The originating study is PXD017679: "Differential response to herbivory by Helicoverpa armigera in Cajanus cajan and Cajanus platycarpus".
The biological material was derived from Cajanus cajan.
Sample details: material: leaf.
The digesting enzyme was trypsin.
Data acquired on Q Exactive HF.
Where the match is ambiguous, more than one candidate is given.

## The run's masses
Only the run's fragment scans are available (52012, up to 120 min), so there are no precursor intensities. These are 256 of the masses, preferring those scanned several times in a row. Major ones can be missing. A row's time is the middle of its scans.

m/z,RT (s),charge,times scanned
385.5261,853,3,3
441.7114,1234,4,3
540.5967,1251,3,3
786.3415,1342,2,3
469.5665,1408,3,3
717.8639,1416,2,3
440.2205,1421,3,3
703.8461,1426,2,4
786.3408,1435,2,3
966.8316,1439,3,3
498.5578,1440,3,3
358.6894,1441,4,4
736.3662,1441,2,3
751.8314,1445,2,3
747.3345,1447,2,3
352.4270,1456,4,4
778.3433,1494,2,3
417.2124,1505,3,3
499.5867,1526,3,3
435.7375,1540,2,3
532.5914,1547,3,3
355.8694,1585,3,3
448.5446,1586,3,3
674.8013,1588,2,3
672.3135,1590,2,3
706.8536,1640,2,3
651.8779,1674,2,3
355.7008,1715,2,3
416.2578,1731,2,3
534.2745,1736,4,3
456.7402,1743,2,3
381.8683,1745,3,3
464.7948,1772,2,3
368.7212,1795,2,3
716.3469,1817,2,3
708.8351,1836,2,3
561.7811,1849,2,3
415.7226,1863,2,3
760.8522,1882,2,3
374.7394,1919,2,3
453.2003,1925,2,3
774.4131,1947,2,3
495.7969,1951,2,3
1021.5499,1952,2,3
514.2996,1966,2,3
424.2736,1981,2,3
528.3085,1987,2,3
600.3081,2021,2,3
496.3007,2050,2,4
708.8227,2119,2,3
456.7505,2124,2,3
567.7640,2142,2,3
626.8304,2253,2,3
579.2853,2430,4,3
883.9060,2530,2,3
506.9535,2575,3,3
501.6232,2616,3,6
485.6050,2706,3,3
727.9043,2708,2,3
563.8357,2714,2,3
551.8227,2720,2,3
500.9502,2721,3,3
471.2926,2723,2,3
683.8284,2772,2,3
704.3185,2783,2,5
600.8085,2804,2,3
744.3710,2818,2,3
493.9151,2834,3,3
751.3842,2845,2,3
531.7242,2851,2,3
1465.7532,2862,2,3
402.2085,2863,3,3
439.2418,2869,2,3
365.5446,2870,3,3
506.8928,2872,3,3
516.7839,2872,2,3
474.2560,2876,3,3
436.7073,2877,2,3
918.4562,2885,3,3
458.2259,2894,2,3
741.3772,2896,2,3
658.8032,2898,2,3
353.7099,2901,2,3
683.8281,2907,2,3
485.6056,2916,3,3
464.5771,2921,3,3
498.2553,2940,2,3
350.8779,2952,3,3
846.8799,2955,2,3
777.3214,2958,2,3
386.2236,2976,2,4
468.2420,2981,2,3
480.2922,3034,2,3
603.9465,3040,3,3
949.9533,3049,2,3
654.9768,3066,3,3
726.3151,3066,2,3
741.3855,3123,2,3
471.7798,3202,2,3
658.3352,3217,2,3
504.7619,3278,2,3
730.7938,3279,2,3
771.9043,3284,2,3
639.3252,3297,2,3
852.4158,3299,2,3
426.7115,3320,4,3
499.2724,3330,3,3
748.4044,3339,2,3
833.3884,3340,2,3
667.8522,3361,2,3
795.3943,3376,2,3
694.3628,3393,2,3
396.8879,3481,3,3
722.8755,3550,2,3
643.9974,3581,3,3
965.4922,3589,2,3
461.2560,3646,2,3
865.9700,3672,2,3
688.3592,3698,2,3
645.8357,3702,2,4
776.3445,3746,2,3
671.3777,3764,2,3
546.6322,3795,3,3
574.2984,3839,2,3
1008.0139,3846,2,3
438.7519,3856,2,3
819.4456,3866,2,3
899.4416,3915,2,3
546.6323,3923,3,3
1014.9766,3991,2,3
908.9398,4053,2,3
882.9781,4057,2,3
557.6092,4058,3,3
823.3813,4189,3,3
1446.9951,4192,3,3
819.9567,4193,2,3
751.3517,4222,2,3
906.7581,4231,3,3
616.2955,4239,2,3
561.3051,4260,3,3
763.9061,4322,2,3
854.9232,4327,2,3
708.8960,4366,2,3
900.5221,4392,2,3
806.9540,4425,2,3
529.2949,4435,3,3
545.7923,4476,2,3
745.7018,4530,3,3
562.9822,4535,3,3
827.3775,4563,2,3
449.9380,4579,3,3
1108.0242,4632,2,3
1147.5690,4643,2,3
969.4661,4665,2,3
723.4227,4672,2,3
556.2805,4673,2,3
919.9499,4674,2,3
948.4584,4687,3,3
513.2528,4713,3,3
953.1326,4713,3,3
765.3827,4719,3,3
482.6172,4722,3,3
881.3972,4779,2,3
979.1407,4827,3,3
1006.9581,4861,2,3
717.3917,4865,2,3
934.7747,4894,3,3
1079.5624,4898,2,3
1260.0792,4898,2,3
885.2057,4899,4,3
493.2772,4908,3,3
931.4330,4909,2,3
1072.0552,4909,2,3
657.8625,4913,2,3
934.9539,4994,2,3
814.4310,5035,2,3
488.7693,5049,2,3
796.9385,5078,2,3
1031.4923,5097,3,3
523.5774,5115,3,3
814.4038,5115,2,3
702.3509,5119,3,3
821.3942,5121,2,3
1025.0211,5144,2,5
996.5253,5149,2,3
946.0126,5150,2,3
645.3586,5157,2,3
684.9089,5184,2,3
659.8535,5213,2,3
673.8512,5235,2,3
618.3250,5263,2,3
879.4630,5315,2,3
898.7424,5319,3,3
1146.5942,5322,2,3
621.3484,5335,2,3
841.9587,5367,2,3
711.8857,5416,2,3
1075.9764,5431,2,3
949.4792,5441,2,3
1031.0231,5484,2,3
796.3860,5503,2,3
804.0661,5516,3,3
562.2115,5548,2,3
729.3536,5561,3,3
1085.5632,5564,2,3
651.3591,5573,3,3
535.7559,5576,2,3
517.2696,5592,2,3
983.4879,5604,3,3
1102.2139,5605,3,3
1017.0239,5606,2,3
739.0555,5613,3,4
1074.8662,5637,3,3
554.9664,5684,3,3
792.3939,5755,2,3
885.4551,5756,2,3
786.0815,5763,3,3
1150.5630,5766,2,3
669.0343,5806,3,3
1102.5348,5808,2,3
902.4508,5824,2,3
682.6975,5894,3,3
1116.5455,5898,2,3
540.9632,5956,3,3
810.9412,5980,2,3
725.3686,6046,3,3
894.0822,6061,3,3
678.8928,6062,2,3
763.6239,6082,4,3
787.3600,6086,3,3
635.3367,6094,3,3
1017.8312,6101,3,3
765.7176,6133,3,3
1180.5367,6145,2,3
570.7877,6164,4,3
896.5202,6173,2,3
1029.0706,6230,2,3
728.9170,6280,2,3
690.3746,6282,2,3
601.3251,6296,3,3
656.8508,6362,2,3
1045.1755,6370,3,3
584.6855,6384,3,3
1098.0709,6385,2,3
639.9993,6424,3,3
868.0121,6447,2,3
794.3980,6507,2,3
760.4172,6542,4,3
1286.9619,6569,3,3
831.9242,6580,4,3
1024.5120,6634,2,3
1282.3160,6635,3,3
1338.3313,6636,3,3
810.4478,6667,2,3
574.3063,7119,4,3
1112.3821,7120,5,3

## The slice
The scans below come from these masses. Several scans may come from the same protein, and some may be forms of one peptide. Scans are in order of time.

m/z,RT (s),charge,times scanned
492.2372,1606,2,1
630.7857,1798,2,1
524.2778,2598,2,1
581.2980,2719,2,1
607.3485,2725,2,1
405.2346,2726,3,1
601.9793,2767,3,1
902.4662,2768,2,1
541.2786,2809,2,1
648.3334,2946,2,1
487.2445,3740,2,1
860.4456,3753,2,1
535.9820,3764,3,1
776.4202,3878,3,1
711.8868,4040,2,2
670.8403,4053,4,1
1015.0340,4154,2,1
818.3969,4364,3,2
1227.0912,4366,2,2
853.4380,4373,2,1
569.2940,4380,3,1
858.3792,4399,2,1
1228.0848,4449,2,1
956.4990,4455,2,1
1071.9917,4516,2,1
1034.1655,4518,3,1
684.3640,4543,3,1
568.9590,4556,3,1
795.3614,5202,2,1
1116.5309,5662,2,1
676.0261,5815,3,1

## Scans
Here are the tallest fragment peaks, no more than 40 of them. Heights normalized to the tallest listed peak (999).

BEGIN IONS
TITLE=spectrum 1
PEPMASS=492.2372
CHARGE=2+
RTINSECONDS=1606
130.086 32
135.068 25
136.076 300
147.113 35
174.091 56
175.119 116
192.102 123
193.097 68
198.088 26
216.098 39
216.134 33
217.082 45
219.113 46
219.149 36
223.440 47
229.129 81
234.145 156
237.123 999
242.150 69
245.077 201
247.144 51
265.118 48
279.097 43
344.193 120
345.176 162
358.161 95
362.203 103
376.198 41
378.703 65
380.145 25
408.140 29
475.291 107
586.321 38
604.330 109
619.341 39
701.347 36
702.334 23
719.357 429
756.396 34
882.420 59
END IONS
Putative IDs:
  TYDEIQSK (0.99)
From: Oxygen-evolving enhancer protein 1, chloroplastic (KK1_012998, A0A151TI42)
Marked peaks:
237.123 → a2
719.357 → y6
136.076 → imm(Y)
245.077 → DE internal
345.176 → y3-NH3
234.145 → y2
344.193 → y3-H2O
604.330 → y5
475.291 → y4
362.203 → y3
358.161 → DEI internal
242.150 → IQ internal
882.420 → y7
265.118 → b2
217.082 → DE-CO internal
279.097 → YD internal
216.098 → QS internal
586.321 → y5-H2O
701.347 → y6-H2O
147.113 → y1
216.134 → y2-H2O
130.086 → y1-NH3
408.140 → YDE internal
198.088 → QS-H2O internal
380.145 → b3
702.334 → y6-NH3

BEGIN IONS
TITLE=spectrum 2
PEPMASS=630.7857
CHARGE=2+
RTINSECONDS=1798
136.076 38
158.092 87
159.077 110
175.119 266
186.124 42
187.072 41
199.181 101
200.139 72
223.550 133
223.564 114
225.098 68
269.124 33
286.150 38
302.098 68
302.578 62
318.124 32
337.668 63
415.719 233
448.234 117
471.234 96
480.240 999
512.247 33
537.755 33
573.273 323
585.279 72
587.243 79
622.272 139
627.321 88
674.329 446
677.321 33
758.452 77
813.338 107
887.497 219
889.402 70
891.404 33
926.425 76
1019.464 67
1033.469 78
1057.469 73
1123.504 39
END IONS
Putative IDs:
  DADERPELC(+57.02)R (0.99)
From: Protein transport protein Sec24-like At4g32640 family (KK1_008356, A0A151TQ51)
Marked peaks:
480.240 → y7^2
674.329 → y5
573.273 → y9^2
175.119 → y1
415.719 → y6^2
622.272 → p-NH3^2
448.234 → y3
159.077 → a2
813.338 → b7
471.234 → y7-H2O^2
158.092 → y1-NH3
587.243 → b5
926.425 → b8
1057.469 → y8-NH3
302.098 → b3
337.668 → y5^2
187.072 → b2
286.150 → ER internal
537.755 → y8^2
512.247 → ERPE internal
318.124 → y2-NH3

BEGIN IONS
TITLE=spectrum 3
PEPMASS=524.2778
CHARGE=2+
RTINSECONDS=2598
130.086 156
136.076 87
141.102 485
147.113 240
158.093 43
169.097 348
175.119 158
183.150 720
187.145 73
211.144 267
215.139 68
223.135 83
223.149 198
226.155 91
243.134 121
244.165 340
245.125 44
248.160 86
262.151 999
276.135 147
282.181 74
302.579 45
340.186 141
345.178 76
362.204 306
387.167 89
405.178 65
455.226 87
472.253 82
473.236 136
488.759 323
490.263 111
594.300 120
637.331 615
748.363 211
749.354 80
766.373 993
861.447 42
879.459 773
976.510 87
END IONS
Putative IDs:
  APLEFQNTK (0.99)
From: a variant or close relative of Oxygen-evolving enhancer protein 1, chloroplastic (KK1_012998, A0A151TI42)
Marked peaks:
766.373 → y6
879.459 → y7
183.150 → PL-CO internal
637.331 → y5
141.102 → a2
169.097 → b2
488.759 → y8^2
362.204 → y3
211.144 → PL internal
147.113 → y1
748.363 → y6-H2O
130.086 → y1-NH3
276.135 → FQ internal
340.186 → PLE internal
473.236 → y4-NH3
243.134 → LE internal
490.263 → y4
387.167 → EFQ-H2O internal
976.510 → y8
248.160 → y2
472.253 → y4-H2O
749.354 → y6-NH3
345.178 → y3-NH3
282.181 → b3
215.139 → LE-CO internal
405.178 → EFQ internal
861.447 → y7-H2O

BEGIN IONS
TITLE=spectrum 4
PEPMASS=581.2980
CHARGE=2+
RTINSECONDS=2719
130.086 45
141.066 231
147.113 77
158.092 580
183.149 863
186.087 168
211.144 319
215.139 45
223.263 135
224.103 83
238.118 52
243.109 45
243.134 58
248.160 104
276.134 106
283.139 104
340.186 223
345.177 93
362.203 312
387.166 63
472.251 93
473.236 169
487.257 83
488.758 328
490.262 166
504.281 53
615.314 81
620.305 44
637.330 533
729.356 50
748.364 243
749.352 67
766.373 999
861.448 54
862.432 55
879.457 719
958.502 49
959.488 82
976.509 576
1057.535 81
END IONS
Against scan 3, this peptide measures about 114.04 Da heavier. The peaks in common include scan 3's y2, y3, y4, y5, y6, y7, y8 and y8^2. Moved by the same mass: that scan's b2 to 283.139 (b3 here).
Putative IDs:
  NAPLEFQNTK (0.99)
From: a variant or close relative of Oxygen-evolving enhancer protein 1, chloroplastic (KK1_012998, A0A151TI42)
Marked peaks:
766.373 → y6
183.149 → PL-CO internal
879.457 → y7
158.092 → a2
976.509 → y8
637.330 → y5
488.758 → y8^2
211.144 → PL internal
362.203 → y3
748.364 → y6-H2O
340.186 → PLE internal
473.236 → y4-NH3
186.087 → b2
490.262 → y4
276.134 → FQ internal
283.139 → b3
248.160 → y2
472.251 → y4-H2O
345.177 → y3-NH3
487.257 → PLEF internal
959.488 → y8-NH3
615.314 → PLEFQ internal
147.113 → y1
749.352 → y6-NH3
243.134 → LE internal
862.432 → y7-NH3
861.448 → y7-H2O
729.356 → PLEFQN internal
958.502 → y8-H2O
215.139 → LE-CO internal
243.109 → QN internal
130.086 → y1-NH3
620.305 → y5-NH3

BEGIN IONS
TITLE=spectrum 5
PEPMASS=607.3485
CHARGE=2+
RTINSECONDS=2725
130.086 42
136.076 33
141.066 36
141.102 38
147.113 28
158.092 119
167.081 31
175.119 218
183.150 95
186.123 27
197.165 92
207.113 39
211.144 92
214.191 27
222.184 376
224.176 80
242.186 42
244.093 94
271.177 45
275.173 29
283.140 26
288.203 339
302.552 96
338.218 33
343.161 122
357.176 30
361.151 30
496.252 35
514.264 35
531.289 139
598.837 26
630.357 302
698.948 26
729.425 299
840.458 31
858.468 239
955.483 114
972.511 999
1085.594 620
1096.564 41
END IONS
Putative IDs:
  KLNEVVNEIR (0.99)
From: Protein transport protein Sec24-like At4g32640 family (KK1_008356, A0A151TQ51)
Marked peaks:
972.511 → y8
1085.594 → y9
288.203 → y2
630.357 → y5
729.425 → y6
858.468 → y7
175.119 → y1
531.289 → y4
343.161 → NEV internal
158.092 → y1-NH3
955.483 → y8-NH3
244.093 → NE internal
224.176 → b2-H2O
271.177 → y2-NH3
242.186 → b2
514.264 → y4-NH3
338.218 → b3-H2O
840.458 → y7-H2O
357.176 → LNE internal
214.191 → a2
598.837 → p-NH3^2

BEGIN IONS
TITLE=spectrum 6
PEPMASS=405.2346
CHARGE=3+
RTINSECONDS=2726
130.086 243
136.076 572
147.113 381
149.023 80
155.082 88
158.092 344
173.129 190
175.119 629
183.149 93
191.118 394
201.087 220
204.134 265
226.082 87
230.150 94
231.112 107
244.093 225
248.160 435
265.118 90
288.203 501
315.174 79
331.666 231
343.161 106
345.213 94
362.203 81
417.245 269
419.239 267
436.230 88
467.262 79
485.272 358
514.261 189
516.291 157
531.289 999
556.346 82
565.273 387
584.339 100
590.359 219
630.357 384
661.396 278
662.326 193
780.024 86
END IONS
Same neutral mass as scan 5, at another charge and at about the same time. Shared peaks include that scan's y1, y2, y4 and y5.
Putative IDs:
  KLNEVVNEIR (0.99)
From: Protein transport protein Sec24-like At4g32640 family (KK1_008356, A0A151TQ51)
Marked peaks:
531.289 → y4
175.119 → y1
288.203 → y2
630.357 → y5
485.272 → b4
158.092 → y1-NH3
417.245 → y3
514.261 → y4-NH3
343.161 → NEV internal
584.339 → b5
556.346 → a5
467.262 → b4-H2O

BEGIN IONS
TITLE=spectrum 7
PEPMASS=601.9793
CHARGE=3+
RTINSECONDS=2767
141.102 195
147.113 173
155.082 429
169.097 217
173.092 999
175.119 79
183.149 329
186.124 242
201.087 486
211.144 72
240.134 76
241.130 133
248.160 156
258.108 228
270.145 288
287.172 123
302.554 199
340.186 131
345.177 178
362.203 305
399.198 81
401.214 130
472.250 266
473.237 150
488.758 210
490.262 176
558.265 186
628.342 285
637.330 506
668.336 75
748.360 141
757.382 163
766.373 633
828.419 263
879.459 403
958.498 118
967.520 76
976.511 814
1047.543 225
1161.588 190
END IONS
Against scan 4, this peptide measures about 642.33 Da heavier. Shared peaks include scan 4's y2, y3, y4, y5, y6, y7, y8 and y8^2. Shifted by that mass: scan 4's b2 to 828.419 (b8 here).
Putative IDs:
  AEGVTK(+57.02)NAPLEFQNTK (0.70)
From: a variant or close relative of Oxygen-evolving enhancer protein 1, chloroplastic (KK1_012998, A0A151TI42), if the peptide is right
Marked peaks:
173.092 → a2
976.511 → y8
766.373 → y6
637.330 → y5
201.087 → b2
879.459 → y7
183.149 → PL-CO internal
362.203 → y3
472.250 → y4-H2O
828.419 → b8
258.108 → b3
1047.543 → y9
169.097 → AP internal
488.758 → y8^2
141.102 → AP-CO internal
1161.588 → y10
345.177 → y3-NH3
490.262 → y4
147.113 → y1
757.382 → b7
248.160 → y2
473.237 → y4-NH3
748.360 → y6-H2O
340.186 → PLE internal
401.214 → TK(+57.02)N internal
287.172 → TK(+57.02) internal
958.498 → y8-H2O
211.144 → PL internal

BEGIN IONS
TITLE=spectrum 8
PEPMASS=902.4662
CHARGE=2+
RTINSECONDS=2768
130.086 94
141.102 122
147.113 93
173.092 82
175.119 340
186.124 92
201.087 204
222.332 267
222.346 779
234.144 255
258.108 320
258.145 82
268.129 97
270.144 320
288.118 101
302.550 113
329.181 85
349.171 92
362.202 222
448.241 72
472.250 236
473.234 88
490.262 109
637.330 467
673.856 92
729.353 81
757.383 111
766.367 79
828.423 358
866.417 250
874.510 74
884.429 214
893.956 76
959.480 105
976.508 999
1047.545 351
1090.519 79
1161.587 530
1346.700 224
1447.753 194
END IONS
Compared with scan 4, the neutral mass is about 642.34 Da heavier. Recurring here: that scan's y1, y3, y4, y5, y6 and y8. Shifted by that mass: that scan's b2 to 828.423 (b8 here).
Putative IDs:
  AEGVTK(+57.02)NAPLEFQNTK (0.90)
From: a variant or close relative of Oxygen-evolving enhancer protein 1, chloroplastic (KK1_012998, A0A151TI42)
Marked peaks:
976.508 → y8
1161.587 → y10
637.330 → y5
828.423 → b8
1047.545 → y9
258.108 → b3
472.250 → y4-H2O
1346.700 → y11
362.202 → y3
201.087 → b2
1447.753 → y12
757.383 → b7
490.262 → y4
959.480 → y8-NH3
130.086 → y1-NH3
147.113 → y1
673.856 → y11^2
473.234 → y4-NH3
173.092 → a2
258.145 → GVT internal
729.353 → PLEFQN internal
766.367 → y6
893.956 → p-NH3^2

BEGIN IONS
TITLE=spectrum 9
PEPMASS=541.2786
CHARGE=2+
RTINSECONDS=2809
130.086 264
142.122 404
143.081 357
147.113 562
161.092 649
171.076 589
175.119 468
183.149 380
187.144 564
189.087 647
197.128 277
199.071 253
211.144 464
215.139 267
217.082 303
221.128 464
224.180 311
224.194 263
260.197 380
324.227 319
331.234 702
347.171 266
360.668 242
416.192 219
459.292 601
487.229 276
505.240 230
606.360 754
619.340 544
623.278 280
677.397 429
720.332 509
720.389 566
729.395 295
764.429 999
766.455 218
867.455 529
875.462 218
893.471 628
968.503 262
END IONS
Putative IDs:
  TSESAFGAAIK (0.99)
From: Protein transport protein Sec24-like At4g32640 family (KK1_008356, A0A151TQ51)
Marked peaks:
764.429 → y8
606.360 → y6
331.234 → y3
161.092 → a2
189.087 → b2
893.471 → y9
459.292 → y5
171.076 → b2-H2O
147.113 → y1
677.397 → y7
260.197 → y2
143.081 → AA internal
217.082 → SE internal
347.171 → AFGA internal
130.086 → y1-NH3
199.071 → SE-H2O internal
875.462 → y9-H2O

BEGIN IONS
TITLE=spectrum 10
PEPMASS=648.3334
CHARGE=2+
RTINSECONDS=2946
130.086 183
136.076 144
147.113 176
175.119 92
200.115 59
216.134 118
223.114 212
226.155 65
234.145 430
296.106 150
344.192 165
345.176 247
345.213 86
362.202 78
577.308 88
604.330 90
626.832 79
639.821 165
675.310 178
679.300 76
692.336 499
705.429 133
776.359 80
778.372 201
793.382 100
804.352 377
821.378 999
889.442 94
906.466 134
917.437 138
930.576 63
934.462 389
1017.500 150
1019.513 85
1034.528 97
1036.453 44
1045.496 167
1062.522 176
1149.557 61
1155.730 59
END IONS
Relative to scan 1, this peptide measures about 312.19 Da heavier. Recurring here: that scan's y1, y2, y3 and y5. Shifted by that mass: scan 1's b2 to 577.308 (b4 here), b3 to 692.336 (b5 here).
Putative IDs:
  (+43.01)-RLTYDEIQSK (0.85)
From: Oxygen-evolving enhancer protein 1, chloroplastic (KK1_012998, A0A151TI42)
Marked peaks:
821.378 → b6
692.336 → b5
234.145 → y2
934.462 → b7
804.352 → b6-NH3
345.176 → y3-NH3
130.086 → y1-NH3
675.310 → b5-NH3
1062.522 → b8
147.113 → y1
1045.496 → b8-NH3
344.192 → y3-H2O
639.821 → p-NH3^2
136.076 → imm(Y)
917.437 → b7-NH3
906.466 → a7
216.134 → y2-H2O
793.382 → a6
1034.528 → a8
604.330 → y5
577.308 → b4
362.202 → y3
1149.557 → b9
200.115 → b1

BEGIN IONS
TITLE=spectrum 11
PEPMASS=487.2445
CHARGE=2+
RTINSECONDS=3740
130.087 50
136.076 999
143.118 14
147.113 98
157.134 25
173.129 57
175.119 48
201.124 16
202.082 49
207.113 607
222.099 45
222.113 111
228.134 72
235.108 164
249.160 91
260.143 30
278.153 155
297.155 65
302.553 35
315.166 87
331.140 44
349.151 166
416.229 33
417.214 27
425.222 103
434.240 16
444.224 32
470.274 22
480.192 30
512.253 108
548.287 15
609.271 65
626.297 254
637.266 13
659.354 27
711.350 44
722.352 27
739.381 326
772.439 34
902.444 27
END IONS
Putative IDs:
  AYINSFMK (0.99)
From: Protein transport protein Sec24-like At4g32640 family (KK1_008356, A0A151TQ51)
Marked peaks:
136.076 → imm(Y)
207.113 → a2
739.381 → y6
626.297 → y5
349.151 → NSF internal
235.108 → b2
278.153 → y2
512.253 → y4
425.222 → y3
147.113 → y1
315.166 → INS internal
228.134 → IN internal
609.271 → y5-NH3
297.155 → INS-H2O internal
130.087 → y1-NH3
202.082 → NS internal
331.140 → NSF-H2O internal
444.224 → b4-H2O
480.192 → NSFM internal
260.143 → y2-H2O
722.352 → y6-NH3
902.444 → y7

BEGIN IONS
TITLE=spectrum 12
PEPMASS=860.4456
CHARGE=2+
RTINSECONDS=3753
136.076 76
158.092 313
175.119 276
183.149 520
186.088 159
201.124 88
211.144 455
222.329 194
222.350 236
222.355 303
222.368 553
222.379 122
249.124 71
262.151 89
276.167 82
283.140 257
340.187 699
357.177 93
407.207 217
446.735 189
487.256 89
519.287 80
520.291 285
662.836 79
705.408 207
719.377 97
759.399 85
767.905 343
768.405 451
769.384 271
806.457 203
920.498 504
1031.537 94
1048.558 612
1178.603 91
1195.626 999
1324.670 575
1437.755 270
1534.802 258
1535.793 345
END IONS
Compared with scan 4, this peptide measures about 558.30 Da heavier. The peaks in common include that scan's b2 and b3. Shifted by that mass: that scan's y1 to 705.408 (y5 here), y2 to 806.457 (y6 here), y3 to 920.498 (y7 here), y4 to 1048.558 (y8 here), y5 to 1195.626 (y9 here).
Putative IDs:
  NAPLEFQNTK(+57.02)LMTR (0.90)
From: a variant or close relative of Oxygen-evolving enhancer protein 1, chloroplastic (KK1_012998, A0A151TI42)
Marked peaks:
1195.626 → y9
340.187 → PLE internal
1048.558 → y8
1324.670 → y10
183.149 → PL-CO internal
920.498 → y7
211.144 → PL internal
768.405 → y12^2 13C
1535.793 → y12 13C
767.905 → y12^2
158.092 → a2
520.291 → y4
175.119 → y1
1437.755 → y11
1534.802 → y12
283.140 → b3
407.207 → y3
705.408 → y5
806.457 → y6
186.088 → b2
719.377 → y11^2
1031.537 → y8-NH3
1178.603 → y9-NH3
487.256 → PLEF internal
759.399 → y12-NH3^2
276.167 → y2
662.836 → y10^2

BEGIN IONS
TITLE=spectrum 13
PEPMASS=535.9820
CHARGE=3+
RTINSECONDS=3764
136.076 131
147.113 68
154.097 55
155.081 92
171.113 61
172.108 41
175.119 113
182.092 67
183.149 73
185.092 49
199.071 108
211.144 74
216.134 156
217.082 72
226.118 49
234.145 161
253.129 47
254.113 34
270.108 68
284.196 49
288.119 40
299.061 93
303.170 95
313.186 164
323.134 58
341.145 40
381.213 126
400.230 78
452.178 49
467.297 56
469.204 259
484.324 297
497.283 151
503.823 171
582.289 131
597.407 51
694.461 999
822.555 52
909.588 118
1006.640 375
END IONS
Putative IDs:
  QAASEIPSKPLPLVR (0.99)
From: Protein transport protein Sec24-like At4g32640 family (KK1_008356, A0A151TQ51)
Marked peaks:
694.461 → y6
1006.640 → y9
484.324 → y4
469.204 → b5-H2O
503.823 → y9^2
313.186 → PSK internal
216.134 → SK internal
582.289 → b6-H2O
909.588 → y8
175.119 → y1
199.071 → SE-H2O internal
211.144 → IP internal
183.149 → IP-CO internal
217.082 → SE internal
270.108 → ASE-H2O internal
182.092 → b2-H2O
467.297 → y4-NH3
822.555 → y7
597.407 → y5
185.092 → PS internal
253.129 → b3-H2O
172.108 → a2
341.145 → b4-NH3
288.119 → ASE internal
254.113 → b3-NH3

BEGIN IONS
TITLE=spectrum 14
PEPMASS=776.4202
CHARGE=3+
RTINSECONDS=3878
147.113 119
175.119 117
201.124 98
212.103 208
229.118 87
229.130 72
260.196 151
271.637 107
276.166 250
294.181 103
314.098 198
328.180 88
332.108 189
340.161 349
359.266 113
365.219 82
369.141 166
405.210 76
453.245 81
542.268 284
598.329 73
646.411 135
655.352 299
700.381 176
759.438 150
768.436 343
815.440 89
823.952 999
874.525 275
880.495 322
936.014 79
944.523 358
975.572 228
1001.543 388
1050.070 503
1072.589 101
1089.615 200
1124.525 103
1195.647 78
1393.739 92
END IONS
Putative IDs:
  IDPNQIPRPTPGSSVILHETR (0.99)
From: Protein transport protein Sec24-like At4g32640 family (KK1_008356, A0A151TQ51)
Marked peaks:
823.952 → y15^2
1050.070 → y19^2
1001.543 → y18^2
944.523 → y17^2
340.161 → PNQ internal
768.436 → y6
880.495 → y16^2
655.352 → y5
542.268 → y4
276.166 → y2
212.103 → PN internal
700.381 → y19^3
175.119 → y1
271.637 → y4^2
201.124 → a2
1393.739 → y13
815.440 → y15-NH3^2
328.180 → y5^2
229.118 → b2
453.245 → PNQI internal
936.014 → y17-NH3^2
1195.647 → y11
405.210 → y3
598.329 → y11^2

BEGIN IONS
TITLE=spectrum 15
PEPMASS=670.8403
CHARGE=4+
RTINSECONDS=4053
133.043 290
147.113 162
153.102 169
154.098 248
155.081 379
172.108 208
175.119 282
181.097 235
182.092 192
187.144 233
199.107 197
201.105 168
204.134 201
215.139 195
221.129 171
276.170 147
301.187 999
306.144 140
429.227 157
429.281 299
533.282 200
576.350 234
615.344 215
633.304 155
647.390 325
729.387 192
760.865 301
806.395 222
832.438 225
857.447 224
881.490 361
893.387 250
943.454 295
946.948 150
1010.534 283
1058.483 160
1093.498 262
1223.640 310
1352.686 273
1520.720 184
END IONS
Putative IDs:
  VKGTGTANQC(+57.02)PTIEGGVESFAFKPGK (0.99)
From: Oxygen-evolving enhancer protein 1, chloroplastic (KK1_012998, A0A151TI42)
Marked peaks:
301.187 → y3
155.081 → PG internal
881.490 → y8
647.390 → y6
1223.640 → y12
429.281 → y4
133.043 → imm(C(cam))
1010.534 → y9
1352.686 → y13
181.097 → PT-H2O internal
576.350 → y5
187.144 → TI-CO internal
832.438 → y16^2
857.447 → b9
615.344 → b7
204.134 → y2
199.107 → PT internal
215.139 → TI internal
729.387 → b8
147.113 → y1
429.227 → b9^2
276.170 → FK internal
306.144 → SFA internal

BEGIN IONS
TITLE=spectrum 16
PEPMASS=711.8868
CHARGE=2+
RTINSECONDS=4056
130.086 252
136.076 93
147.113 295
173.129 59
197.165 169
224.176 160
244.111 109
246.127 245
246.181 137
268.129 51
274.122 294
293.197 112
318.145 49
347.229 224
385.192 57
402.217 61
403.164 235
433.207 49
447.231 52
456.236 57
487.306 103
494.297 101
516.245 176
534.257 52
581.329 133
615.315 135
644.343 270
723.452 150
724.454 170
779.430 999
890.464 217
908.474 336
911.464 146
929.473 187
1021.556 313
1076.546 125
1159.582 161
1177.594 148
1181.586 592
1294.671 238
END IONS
Putative IDs:
  KLC(+57.02)LEPTSFTVK (0.99)
From: a variant or close relative of Oxygen-evolving enhancer protein 1, chloroplastic (KK1_012998, A0A151TI42)
Marked peaks:
779.430 → y7
1181.586 → y10
908.474 → y8
1021.556 → y9
147.113 → y1
274.122 → LC(+57.02) internal
644.343 → b5
130.086 → y1-NH3
246.127 → LC(+57.02)-CO internal
1294.671 → y11
403.164 → C(+57.02)LE internal
347.229 → y3
890.464 → y8-H2O
929.473 → b8
1159.582 → b10-H2O
224.176 → b2-H2O
1177.594 → b10
911.464 → b8-H2O
246.181 → y2
581.329 → y5
1076.546 → b9
494.297 → y4
402.217 → b3
385.192 → b3-NH3
456.236 → b8-H2O^2
534.257 → PTSFT internal
433.207 → PTSF internal

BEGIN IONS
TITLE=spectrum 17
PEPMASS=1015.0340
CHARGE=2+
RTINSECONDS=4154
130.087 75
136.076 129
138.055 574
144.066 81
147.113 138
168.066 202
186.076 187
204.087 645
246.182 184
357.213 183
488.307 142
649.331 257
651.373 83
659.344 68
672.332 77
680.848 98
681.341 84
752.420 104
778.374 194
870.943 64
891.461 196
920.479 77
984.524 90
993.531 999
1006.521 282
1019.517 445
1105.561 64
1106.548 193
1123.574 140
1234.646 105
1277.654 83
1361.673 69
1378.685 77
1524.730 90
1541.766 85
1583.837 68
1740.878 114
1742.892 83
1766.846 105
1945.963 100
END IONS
Putative IDs:
  RLTYDEIQSK(+43.01)TYLEVK (0.90)
From: Oxygen-evolving enhancer protein 1, chloroplastic (KK1_012998, A0A151TI42)
Marked peaks:
993.531 → y8-NH3
1019.517 → b8
1006.521 → p-NH3^2
649.331 → b5
891.461 → b7
778.374 → b6
1106.548 → b9
246.182 → y2
357.213 → y3-H2O
488.307 → y4
147.113 → y1
136.076 → imm(Y)
1766.846 → b14-NH3
752.420 → y6
680.848 → b11-H2O^2
1524.730 → b12-NH3
1541.766 → b12
681.341 → b11-NH3^2
1277.654 → b10
651.373 → y5
1378.685 → b11
130.087 → y1-NH3
1361.673 → b11-NH3

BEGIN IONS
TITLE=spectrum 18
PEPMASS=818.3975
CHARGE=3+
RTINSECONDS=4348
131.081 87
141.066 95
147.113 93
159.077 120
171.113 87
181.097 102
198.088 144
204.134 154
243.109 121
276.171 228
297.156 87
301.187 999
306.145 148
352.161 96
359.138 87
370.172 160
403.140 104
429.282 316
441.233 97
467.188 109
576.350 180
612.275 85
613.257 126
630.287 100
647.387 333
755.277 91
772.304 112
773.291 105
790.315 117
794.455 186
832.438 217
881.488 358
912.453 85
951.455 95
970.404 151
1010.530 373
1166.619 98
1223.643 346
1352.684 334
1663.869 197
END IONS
Relative to scan 15, this peptide measures about 227.16 Da lighter. Recurring here: scan 15's y4, y5, y6, y8, y9, y12, y13 and y16^2. Moved by the same mass: that scan's b9 to 630.287 (b7 here).
Putative IDs:
  GTGTANQC(+57.02)PTIEGGVESFAFKPGK (0.99)
From: Oxygen-evolving enhancer protein 1, chloroplastic (KK1_012998, A0A151TI42)
Marked peaks:
301.187 → y3
1010.530 → y9
881.488 → y8
1223.643 → y12
1352.684 → y13
647.387 → y6
429.282 → y4
276.171 → FK internal
832.438 → y16^2
1663.869 → y16
794.455 → y7
576.350 → y5
370.172 → b5-H2O
204.134 → y2
970.404 → b10-H2O
306.145 → SFA internal
198.088 → b3-H2O
613.257 → b7-NH3
243.109 → NQ internal
159.077 → b2
790.315 → b8
772.304 → b8-H2O
773.291 → b8-NH3
403.140 → NQC(+57.02) internal
630.287 → b7
1166.619 → y11
441.233 → PTIE internal
141.066 → b2-H2O
147.113 → y1
359.138 → C(+57.02)PT internal
131.081 → a2
612.275 → b7-H2O
912.453 → y17^2

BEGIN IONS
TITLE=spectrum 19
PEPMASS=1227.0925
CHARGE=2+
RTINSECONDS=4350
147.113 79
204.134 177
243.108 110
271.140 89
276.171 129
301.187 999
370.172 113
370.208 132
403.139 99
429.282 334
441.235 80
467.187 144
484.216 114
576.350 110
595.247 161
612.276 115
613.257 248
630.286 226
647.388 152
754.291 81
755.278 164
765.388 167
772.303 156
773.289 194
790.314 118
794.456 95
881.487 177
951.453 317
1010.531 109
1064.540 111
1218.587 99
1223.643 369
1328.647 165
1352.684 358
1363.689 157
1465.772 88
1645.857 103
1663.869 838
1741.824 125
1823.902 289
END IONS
The same neutral mass as scan 18, in a different charge state and at about the same time. The peaks in common include scan 18's y5, y6, y7, y8, y9, y12, y13 and y16.
Putative IDs:
  GTGTANQC(+57.02)PTIEGGVESFAFKPGK (0.99)
From: Oxygen-evolving enhancer protein 1, chloroplastic (KK1_012998, A0A151TI42)
Marked peaks:
301.187 → y3
1663.869 → y16
1223.643 → y12
1352.684 → y13
429.282 → y4
1823.902 → y17
613.257 → b7-NH3
630.286 → b7
773.289 → b8-NH3
881.487 → y8
204.134 → y2
772.303 → b8-H2O
647.388 → y6
276.171 → FK internal
790.314 → b8
612.276 → b7-H2O
484.216 → b6-H2O
370.172 → b5-H2O
243.108 → NQ internal
576.350 → y5
1010.531 → y9
1645.857 → y16-H2O
403.139 → NQC(+57.02) internal
1218.587 → p-NH3^2
794.456 → y7
1465.772 → y14
441.235 → PTIE internal
147.113 → y1

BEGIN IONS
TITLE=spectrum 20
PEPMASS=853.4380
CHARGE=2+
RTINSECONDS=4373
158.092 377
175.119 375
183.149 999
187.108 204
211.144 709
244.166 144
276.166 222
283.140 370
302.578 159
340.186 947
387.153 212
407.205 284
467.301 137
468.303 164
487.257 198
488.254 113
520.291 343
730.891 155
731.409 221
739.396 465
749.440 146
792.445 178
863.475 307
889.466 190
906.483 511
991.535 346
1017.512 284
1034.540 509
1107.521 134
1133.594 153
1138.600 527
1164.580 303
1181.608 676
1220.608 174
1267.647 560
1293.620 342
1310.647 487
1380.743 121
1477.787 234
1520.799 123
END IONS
Relative to scan 12, the neutral mass is about 14.02 Da lighter. Shared peaks include that scan's b3, y1, y2, y3 and y4. Shifted by that mass: scan 12's y6 to 792.445, y7 to 906.483, y8 to 1034.540, y9 to 1181.608, y10 to 1310.647.
Putative IDs:
  NAPLEFQNTK(+43.01)LMTR (0.85)
From: a variant or close relative of Oxygen-evolving enhancer protein 1, chloroplastic (KK1_012998, A0A151TI42)
Marked peaks:
183.149 → PL-CO internal
340.186 → PLE internal
211.144 → PL internal
1181.608 → y9
906.483 → y7
1034.540 → y8
1310.647 → y10
158.092 → a2
175.119 → y1
283.140 → b3
520.291 → y4
1293.620 → y10-NH3
1164.580 → y9-NH3
1017.512 → y8-NH3
407.205 → y3
276.166 → y2
487.257 → PLEF internal
792.445 → y6
1520.799 → y12

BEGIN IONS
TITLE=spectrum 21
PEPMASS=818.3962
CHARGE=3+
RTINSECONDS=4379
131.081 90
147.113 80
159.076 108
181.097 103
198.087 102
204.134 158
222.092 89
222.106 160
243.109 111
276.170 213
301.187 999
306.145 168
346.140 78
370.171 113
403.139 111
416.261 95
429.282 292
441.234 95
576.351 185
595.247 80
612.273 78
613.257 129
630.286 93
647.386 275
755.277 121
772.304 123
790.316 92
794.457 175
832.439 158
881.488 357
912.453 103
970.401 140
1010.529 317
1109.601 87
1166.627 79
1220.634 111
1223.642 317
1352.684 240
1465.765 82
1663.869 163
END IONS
Same neutral mass as scan 19, at another charge and at about the same time. Shared peaks include scan 19's y6, y7, y8, y9, y12, y13, y14 and y16.
Putative IDs:
  GTGTANQC(+57.02)PTIEGGVESFAFKPGK (0.99)
From: Oxygen-evolving enhancer protein 1, chloroplastic (KK1_012998, A0A151TI42)
Marked peaks:
301.187 → y3
881.488 → y8
1010.529 → y9
1223.642 → y12
429.282 → y4
647.386 → y6
1352.684 → y13
276.170 → FK internal
576.351 → y5
794.457 → y7
306.145 → SFA internal
1663.869 → y16
204.134 → y2
832.439 → y16^2
970.401 → b10-H2O
613.257 → b7-NH3
772.304 → b8-H2O
370.171 → b5-H2O
403.139 → NQC(+57.02) internal
243.109 → NQ internal
159.076 → b2
912.453 → y17^2
198.087 → b3-H2O
441.234 → PTIE internal
630.286 → b7
790.316 → b8
131.081 → a2
1109.601 → y10
1465.765 → y14
147.113 → y1
1166.627 → y11
612.273 → b7-H2O

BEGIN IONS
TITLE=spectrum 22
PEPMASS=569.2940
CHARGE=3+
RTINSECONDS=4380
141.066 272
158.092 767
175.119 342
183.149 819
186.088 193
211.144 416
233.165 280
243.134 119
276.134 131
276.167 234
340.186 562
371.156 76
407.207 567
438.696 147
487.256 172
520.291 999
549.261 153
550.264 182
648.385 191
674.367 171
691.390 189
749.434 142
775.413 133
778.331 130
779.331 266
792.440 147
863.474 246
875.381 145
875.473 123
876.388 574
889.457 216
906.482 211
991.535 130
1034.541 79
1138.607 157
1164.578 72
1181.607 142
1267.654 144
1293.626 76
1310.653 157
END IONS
Same neutral mass as scan 20, at another charge and at about the same time. The peaks in common include scan 20's y2, y3, y4, y6, y7, y8, y9 and y10.
Putative IDs:
  NAPLEFQNTK(+43.01)LMTR (0.90)
From: a variant or close relative of Oxygen-evolving enhancer protein 1, chloroplastic (KK1_012998, A0A151TI42)
Marked peaks:
520.291 → y4
183.149 → PL-CO internal
158.092 → a2
407.207 → y3
340.186 → PLE internal
211.144 → PL internal
175.119 → y1
276.167 → y2
889.457 → y7-NH3
906.482 → y7
186.088 → b2
691.390 → y5
487.256 → PLEF internal
674.367 → y5-NH3
1310.653 → y10
792.440 → y6
1181.607 → y9
775.413 → y6-NH3
276.134 → FQ internal
243.134 → LE internal
1034.541 → y8
1293.626 → y10-NH3
1164.578 → y9-NH3

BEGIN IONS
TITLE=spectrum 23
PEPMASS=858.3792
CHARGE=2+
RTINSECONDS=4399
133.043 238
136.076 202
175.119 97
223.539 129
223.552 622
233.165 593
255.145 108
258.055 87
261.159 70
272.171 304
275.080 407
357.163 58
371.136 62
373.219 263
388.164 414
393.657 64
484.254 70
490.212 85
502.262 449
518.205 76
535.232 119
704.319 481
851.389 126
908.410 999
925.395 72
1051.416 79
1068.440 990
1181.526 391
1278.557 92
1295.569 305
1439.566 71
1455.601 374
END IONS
Putative IDs:
  FIC(+57.02)NLC(+57.02)GFSDETPR (0.99)
From: Protein transport protein Sec24-like At4g32640 family (KK1_008356, A0A151TQ51)
Marked peaks:
908.410 → y8
1068.440 → y9
233.165 → a2
704.319 → y6
502.262 → y4
388.164 → IC(+57.02)N internal
275.080 → C(+57.02)N internal
1181.526 → y10
1455.601 → y12
1295.569 → y11
272.171 → y2
373.219 → y3
133.043 → imm(C(cam))
851.389 → y7
535.232 → b4
255.145 → y2-NH3
175.119 → y1
1051.416 → y9-NH3
518.205 → b4-NH3
261.159 → b2
484.254 → y4-H2O

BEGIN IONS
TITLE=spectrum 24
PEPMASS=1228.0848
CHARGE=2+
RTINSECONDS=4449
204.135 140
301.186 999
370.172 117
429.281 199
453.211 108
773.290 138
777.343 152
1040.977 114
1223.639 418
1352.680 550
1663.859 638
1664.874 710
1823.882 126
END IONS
Putative IDs:
  GTGTAN(+0.98)QC(+57.02)PTIEGGVESFAFKPGK selected as M+1 (0.70)
  GTGTANQ(+0.98)C(+57.02)PTIEGGVESFAFKPGK selected as M+1 (0.20)
From: Oxygen-evolving enhancer protein 1, chloroplastic (KK1_012998, A0A151TI42)
Marked peaks, assuming the first:
301.186 → y3
1664.874 → y16 13C
1663.859 → y16
1352.680 → y13
1223.639 → y12
429.281 → y4
204.135 → y2
773.290 → b8-H2O
1823.882 → y17
370.172 → b5-H2O
453.211 → SFAF internal

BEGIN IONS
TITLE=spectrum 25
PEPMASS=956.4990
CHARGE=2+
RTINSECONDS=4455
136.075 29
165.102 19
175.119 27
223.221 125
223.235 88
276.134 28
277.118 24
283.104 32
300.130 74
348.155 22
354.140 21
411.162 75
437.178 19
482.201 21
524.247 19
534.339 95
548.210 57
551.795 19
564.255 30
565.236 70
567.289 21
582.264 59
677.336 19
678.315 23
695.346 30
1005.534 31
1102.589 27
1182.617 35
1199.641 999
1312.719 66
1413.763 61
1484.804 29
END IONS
Putative IDs:
  QGNQATIPPPATSDFIVR (0.99)
From: Protein transport protein Sec24-like At4g32640 family (KK1_008356, A0A151TQ51)
Marked peaks:
1199.641 → y11
534.339 → y4
411.162 → b4-NH3
300.130 → b3
1312.719 → y12
1413.763 → y13
582.264 → b6-H2O
1182.617 → y11-NH3
283.104 → b3-NH3
1005.534 → y9
695.346 → b7-H2O
1484.804 → y14
1102.589 → y10
175.119 → y1
482.201 → b5-NH3
551.795 → y10^2

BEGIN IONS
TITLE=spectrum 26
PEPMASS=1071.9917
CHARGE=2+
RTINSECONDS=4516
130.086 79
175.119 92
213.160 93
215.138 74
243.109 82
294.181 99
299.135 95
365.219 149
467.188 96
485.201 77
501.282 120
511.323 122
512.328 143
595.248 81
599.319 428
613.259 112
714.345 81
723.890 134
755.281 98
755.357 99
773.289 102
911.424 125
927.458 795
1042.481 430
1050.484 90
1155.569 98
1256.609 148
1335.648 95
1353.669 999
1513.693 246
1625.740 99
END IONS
Putative IDs:
  GTGTANQC(+57.02)PTIDGGVDSFAFK (0.99)
From: a variant or close relative of Oxygen-evolving enhancer protein 1, chloroplastic (KK1_012998, A0A151TI42)
Marked peaks:
1353.669 → y13
927.458 → y9
1042.481 → y10
599.319 → y5
1513.693 → y14
365.219 → y3
1256.609 → y12
613.259 → b7-NH3
773.289 → b8-NH3
294.181 → y2
1155.569 → y11
1335.648 → y13-H2O
299.135 → b4-H2O
243.109 → NQ internal
714.345 → y6
130.086 → y1-NH3
485.201 → b6-NH3
215.138 → TI internal

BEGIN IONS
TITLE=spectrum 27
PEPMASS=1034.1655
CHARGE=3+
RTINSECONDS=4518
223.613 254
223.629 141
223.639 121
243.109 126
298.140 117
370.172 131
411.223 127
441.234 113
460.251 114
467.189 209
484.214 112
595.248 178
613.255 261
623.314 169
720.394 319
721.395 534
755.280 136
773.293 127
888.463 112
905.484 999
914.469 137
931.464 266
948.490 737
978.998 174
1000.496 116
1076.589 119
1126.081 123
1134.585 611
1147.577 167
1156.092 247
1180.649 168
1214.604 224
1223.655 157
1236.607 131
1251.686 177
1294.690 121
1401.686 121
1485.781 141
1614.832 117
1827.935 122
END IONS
Putative IDs: unidentified

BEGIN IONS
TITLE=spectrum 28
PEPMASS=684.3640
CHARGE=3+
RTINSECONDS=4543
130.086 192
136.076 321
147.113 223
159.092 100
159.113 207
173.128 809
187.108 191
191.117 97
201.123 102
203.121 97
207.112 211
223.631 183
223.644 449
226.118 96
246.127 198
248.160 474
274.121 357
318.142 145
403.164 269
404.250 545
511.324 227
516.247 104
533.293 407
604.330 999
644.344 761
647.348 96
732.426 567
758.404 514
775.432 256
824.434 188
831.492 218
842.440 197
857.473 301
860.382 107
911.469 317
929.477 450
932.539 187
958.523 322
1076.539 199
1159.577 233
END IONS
Relative to scan 16, this peptide measures about 628.31 Da heavier. The peaks in common include that scan's b5, b8, b9 and y1.
Putative IDs:
  KLC(+57.02)LEPTSFTVK(+43.01)AEGVTK (0.90)
From: a variant or close relative of Oxygen-evolving enhancer protein 1, chloroplastic (KK1_012998, A0A151TI42)
Marked peaks:
604.330 → y6
173.128 → TV-CO internal
644.344 → b5
404.250 → y4
758.404 → y7-NH3
248.160 → y2
929.477 → b8
533.293 → y5
274.121 → LC(+57.02) internal
958.523 → y9-NH3
911.469 → b8-H2O
857.473 → y8-NH3
403.164 → C(+57.02)LE internal
775.432 → y7
1159.577 → b10-H2O
147.113 → y1
1076.539 → b9
246.127 → LC(+57.02)-CO internal
842.440 → b7
130.086 → y1-NH3
516.247 → LC(+57.02)LE internal
201.123 → TV internal

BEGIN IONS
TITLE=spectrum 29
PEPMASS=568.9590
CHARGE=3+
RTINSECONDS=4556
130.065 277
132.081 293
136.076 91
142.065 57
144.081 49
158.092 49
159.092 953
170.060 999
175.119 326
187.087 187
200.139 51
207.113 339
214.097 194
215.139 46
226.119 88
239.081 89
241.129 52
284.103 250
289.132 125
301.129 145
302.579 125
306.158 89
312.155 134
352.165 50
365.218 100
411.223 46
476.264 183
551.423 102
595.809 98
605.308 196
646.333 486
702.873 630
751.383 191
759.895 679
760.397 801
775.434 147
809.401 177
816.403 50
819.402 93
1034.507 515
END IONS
Putative IDs:
  WNITRPQGFEAVMR (0.99)
From: Protein transport protein Sec24-like At4g32640 family (KK1_008356, A0A151TQ51)
Marked peaks:
159.092 → imm(W)
760.397 → y13^2 13C
759.895 → y13^2
702.873 → y12^2
1034.507 → y9
646.333 → y11^2
175.119 → y1
284.103 → b2-NH3
605.308 → y5
751.383 → b6-NH3
476.264 → y4
809.401 → y7
301.129 → b2
289.132 → y2-NH3
595.809 → y10^2
306.158 → y2
226.119 → PQ internal
158.092 → y1-NH3
215.139 → IT internal

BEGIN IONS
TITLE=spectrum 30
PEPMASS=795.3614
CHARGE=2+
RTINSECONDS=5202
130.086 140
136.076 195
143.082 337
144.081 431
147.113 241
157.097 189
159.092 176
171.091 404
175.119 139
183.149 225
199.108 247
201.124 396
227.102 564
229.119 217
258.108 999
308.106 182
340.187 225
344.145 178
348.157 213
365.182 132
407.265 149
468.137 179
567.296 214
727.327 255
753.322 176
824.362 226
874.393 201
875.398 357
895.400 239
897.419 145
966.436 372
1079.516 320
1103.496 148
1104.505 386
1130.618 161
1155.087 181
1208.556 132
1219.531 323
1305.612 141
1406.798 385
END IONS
Putative IDs:
  AADLDTQFC(+57.02)C(+57.02)FLK selected as M+1 (0.99)
From: Protein transport protein Sec24-like At4g32640 family (KK1_008356, A0A151TQ51)
Marked peaks:
258.108 → b3
1104.505 → y8 13C
875.398 → y6 13C
143.082 → b2
727.327 → y5
147.113 → y1
567.296 → y4
874.393 → y6
468.137 → FC(+57.02)C(+57.02) internal
344.145 → DLD internal
407.265 → y3
1103.496 → y8
130.086 → y1-NH3

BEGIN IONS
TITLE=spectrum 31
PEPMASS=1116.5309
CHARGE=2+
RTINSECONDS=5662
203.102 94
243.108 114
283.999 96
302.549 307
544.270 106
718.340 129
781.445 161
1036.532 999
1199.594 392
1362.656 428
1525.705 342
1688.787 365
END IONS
Putative IDs:
  TTGGQVYYYYPFSALSDTAK (0.90)
From: Protein transport protein Sec24-like At4g32640 family (KK1_008356, A0A151TQ51)
Marked peaks:
1036.532 → y10
1362.656 → y12
1199.594 → y11
1688.787 → y14
1525.705 → y13
243.108 → GGQ internal
544.270 → b6
203.102 → b2

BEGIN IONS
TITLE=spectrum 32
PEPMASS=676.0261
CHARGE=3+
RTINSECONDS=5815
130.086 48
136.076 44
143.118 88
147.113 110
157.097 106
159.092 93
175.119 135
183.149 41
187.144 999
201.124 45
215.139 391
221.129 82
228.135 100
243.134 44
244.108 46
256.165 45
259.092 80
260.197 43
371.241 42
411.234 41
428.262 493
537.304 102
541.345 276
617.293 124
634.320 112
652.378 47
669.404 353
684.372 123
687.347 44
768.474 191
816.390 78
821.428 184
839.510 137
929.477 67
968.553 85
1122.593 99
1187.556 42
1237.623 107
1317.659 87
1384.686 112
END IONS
Putative IDs:
  TLVGVATFDSTIHFYNLK (0.99)
From: Protein transport protein Sec24-like At4g32640 family (KK1_008356, A0A151TQ51)
Marked peaks:
187.144 → a2
215.139 → b2
821.428 → y6
684.372 → y5
1384.686 → y11
147.113 → y1
1237.623 → y10
157.097 → VG internal
537.304 → y4
228.135 → NL internal
1122.593 → y9
130.086 → y1-NH3
256.165 → VGV internal
136.076 → imm(Y)
260.197 → y2
Probable second peptide in the scan: SDKGWLELEEAVQLGPVR (3+, m/z 676.02): y1 175.119, y3 371.241, y4 428.262, y5 541.345, y6 669.404, b6 687.347, y7 768.474, b7 816.390, y8 839.510, b8 929.477, y9 968.553, b10 1187.556

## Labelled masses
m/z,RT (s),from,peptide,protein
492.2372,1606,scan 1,TYDEIQSK,"Oxygen-evolving enhancer protein 1, chloroplastic (A0A151TI42)"
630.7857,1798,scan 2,DADERPELC(+57.02)R,Protein transport protein Sec24-like At4g32640 family (A0A151TQ51)
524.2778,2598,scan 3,APLEFQNTK,"a variant or close relative of Oxygen-evolving enhancer protein 1, chloroplastic (A0A151TI42)"
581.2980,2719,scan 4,NAPLEFQNTK,"a variant or close relative of Oxygen-evolving enhancer protein 1, chloroplastic (A0A151TI42)"
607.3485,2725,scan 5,KLNEVVNEIR,Protein transport protein Sec24-like At4g32640 family (A0A151TQ51)
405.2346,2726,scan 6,KLNEVVNEIR,Protein transport protein Sec24-like At4g32640 family (A0A151TQ51)
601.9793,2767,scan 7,AEGVTK(+57.02)NAPLEFQNTK (uncertain),"a variant or close relative of Oxygen-evolving enhancer protein 1, chloroplastic (A0A151TI42), if the peptide is right"
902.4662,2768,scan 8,AEGVTK(+57.02)NAPLEFQNTK,"a variant or close relative of Oxygen-evolving enhancer protein 1, chloroplastic (A0A151TI42)"
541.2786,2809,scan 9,TSESAFGAAIK,Protein transport protein Sec24-like At4g32640 family (A0A151TQ51)
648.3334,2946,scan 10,(+43.01)-RLTYDEIQSK,"Oxygen-evolving enhancer protein 1, chloroplastic (A0A151TI42)"
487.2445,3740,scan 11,AYINSFMK,Protein transport protein Sec24-like At4g32640 family (A0A151TQ51)
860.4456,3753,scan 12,NAPLEFQNTK(+57.02)LMTR,"a variant or close relative of Oxygen-evolving enhancer protein 1, chloroplastic (A0A151TI42)"
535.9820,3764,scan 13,QAASEIPSKPLPLVR,Protein transport protein Sec24-like At4g32640 family (A0A151TQ51)
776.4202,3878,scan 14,IDPNQIPRPTPGSSVILHETR,Protein transport protein Sec24-like At4g32640 family (A0A151TQ51)
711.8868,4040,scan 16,KLC(+57.02)LEPTSFTVK,"a variant or close relative of Oxygen-evolving enhancer protein 1, chloroplastic (A0A151TI42)"
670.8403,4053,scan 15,VKGTGTANQC(+57.02)PTIEGGVESFAFKPGK,"Oxygen-evolving enhancer protein 1, chloroplastic (A0A151TI42)"
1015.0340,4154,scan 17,RLTYDEIQSK(+43.01)TYLEVK,"Oxygen-evolving enhancer protein 1, chloroplastic (A0A151TI42)"
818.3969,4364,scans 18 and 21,GTGTANQC(+57.02)PTIEGGVESFAFKPGK,"Oxygen-evolving enhancer protein 1, chloroplastic (A0A151TI42)"
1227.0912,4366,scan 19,GTGTANQC(+57.02)PTIEGGVESFAFKPGK,"Oxygen-evolving enhancer protein 1, chloroplastic (A0A151TI42)"
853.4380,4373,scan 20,NAPLEFQNTK(+43.01)LMTR,"a variant or close relative of Oxygen-evolving enhancer protein 1, chloroplastic (A0A151TI42)"
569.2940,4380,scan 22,NAPLEFQNTK(+43.01)LMTR,"a variant or close relative of Oxygen-evolving enhancer protein 1, chloroplastic (A0A151TI42)"
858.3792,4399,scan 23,FIC(+57.02)NLC(+57.02)GFSDETPR,Protein transport protein Sec24-like At4g32640 family (A0A151TQ51)
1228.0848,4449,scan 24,GTGTAN(+0.98)QC(+57.02)PTIEGGVESFAFKPGK selected as M+1 (uncertain),"Oxygen-evolving enhancer protein 1, chloroplastic (A0A151TI42)"
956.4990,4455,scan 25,QGNQATIPPPATSDFIVR,Protein transport protein Sec24-like At4g32640 family (A0A151TQ51)
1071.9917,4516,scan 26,GTGTANQC(+57.02)PTIDGGVDSFAFK,"a variant or close relative of Oxygen-evolving enhancer protein 1, chloroplastic (A0A151TI42)"
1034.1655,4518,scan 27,unknown,-
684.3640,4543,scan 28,KLC(+57.02)LEPTSFTVK(+43.01)AEGVTK,"a variant or close relative of Oxygen-evolving enhancer protein 1, chloroplastic (A0A151TI42)"
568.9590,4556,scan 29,WNITRPQGFEAVMR,Protein transport protein Sec24-like At4g32640 family (A0A151TQ51)
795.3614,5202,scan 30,AADLDTQFC(+57.02)C(+57.02)FLK selected as M+1,Protein transport protein Sec24-like At4g32640 family (A0A151TQ51)
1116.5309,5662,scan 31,TTGGQVYYYYPFSALSDTAK,Protein transport protein Sec24-like At4g32640 family (A0A151TQ51)
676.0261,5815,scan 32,TLVGVATFDSTIHFYNLK,Protein transport protein Sec24-like At4g32640 family (A0A151TQ51)

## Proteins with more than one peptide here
- Scans 1, 3, 4, 8, 10, 12, 15, 16, 17, 18, 19, 20, 21, 22, 24, 26 and 28: 12 peptides of Oxygen-evolving enhancer protein 1, chloroplastic (KK1_012998, A0A151TI42) or of its close relatives. Scan 7 may belong here too.
- Scans 2, 5, 6, 9, 11, 13, 14, 23, 25, 29, 30, 31 and 32: 12 peptides of Protein transport protein Sec24-like At4g32640 family (KK1_008356, A0A151TQ51). These scans cover residues 340-378, 444-451, 459-472, 486-495, 552-569, 621-631, 723-742, 749-762, 849-876 and 1046-1055 of its 1109 residues.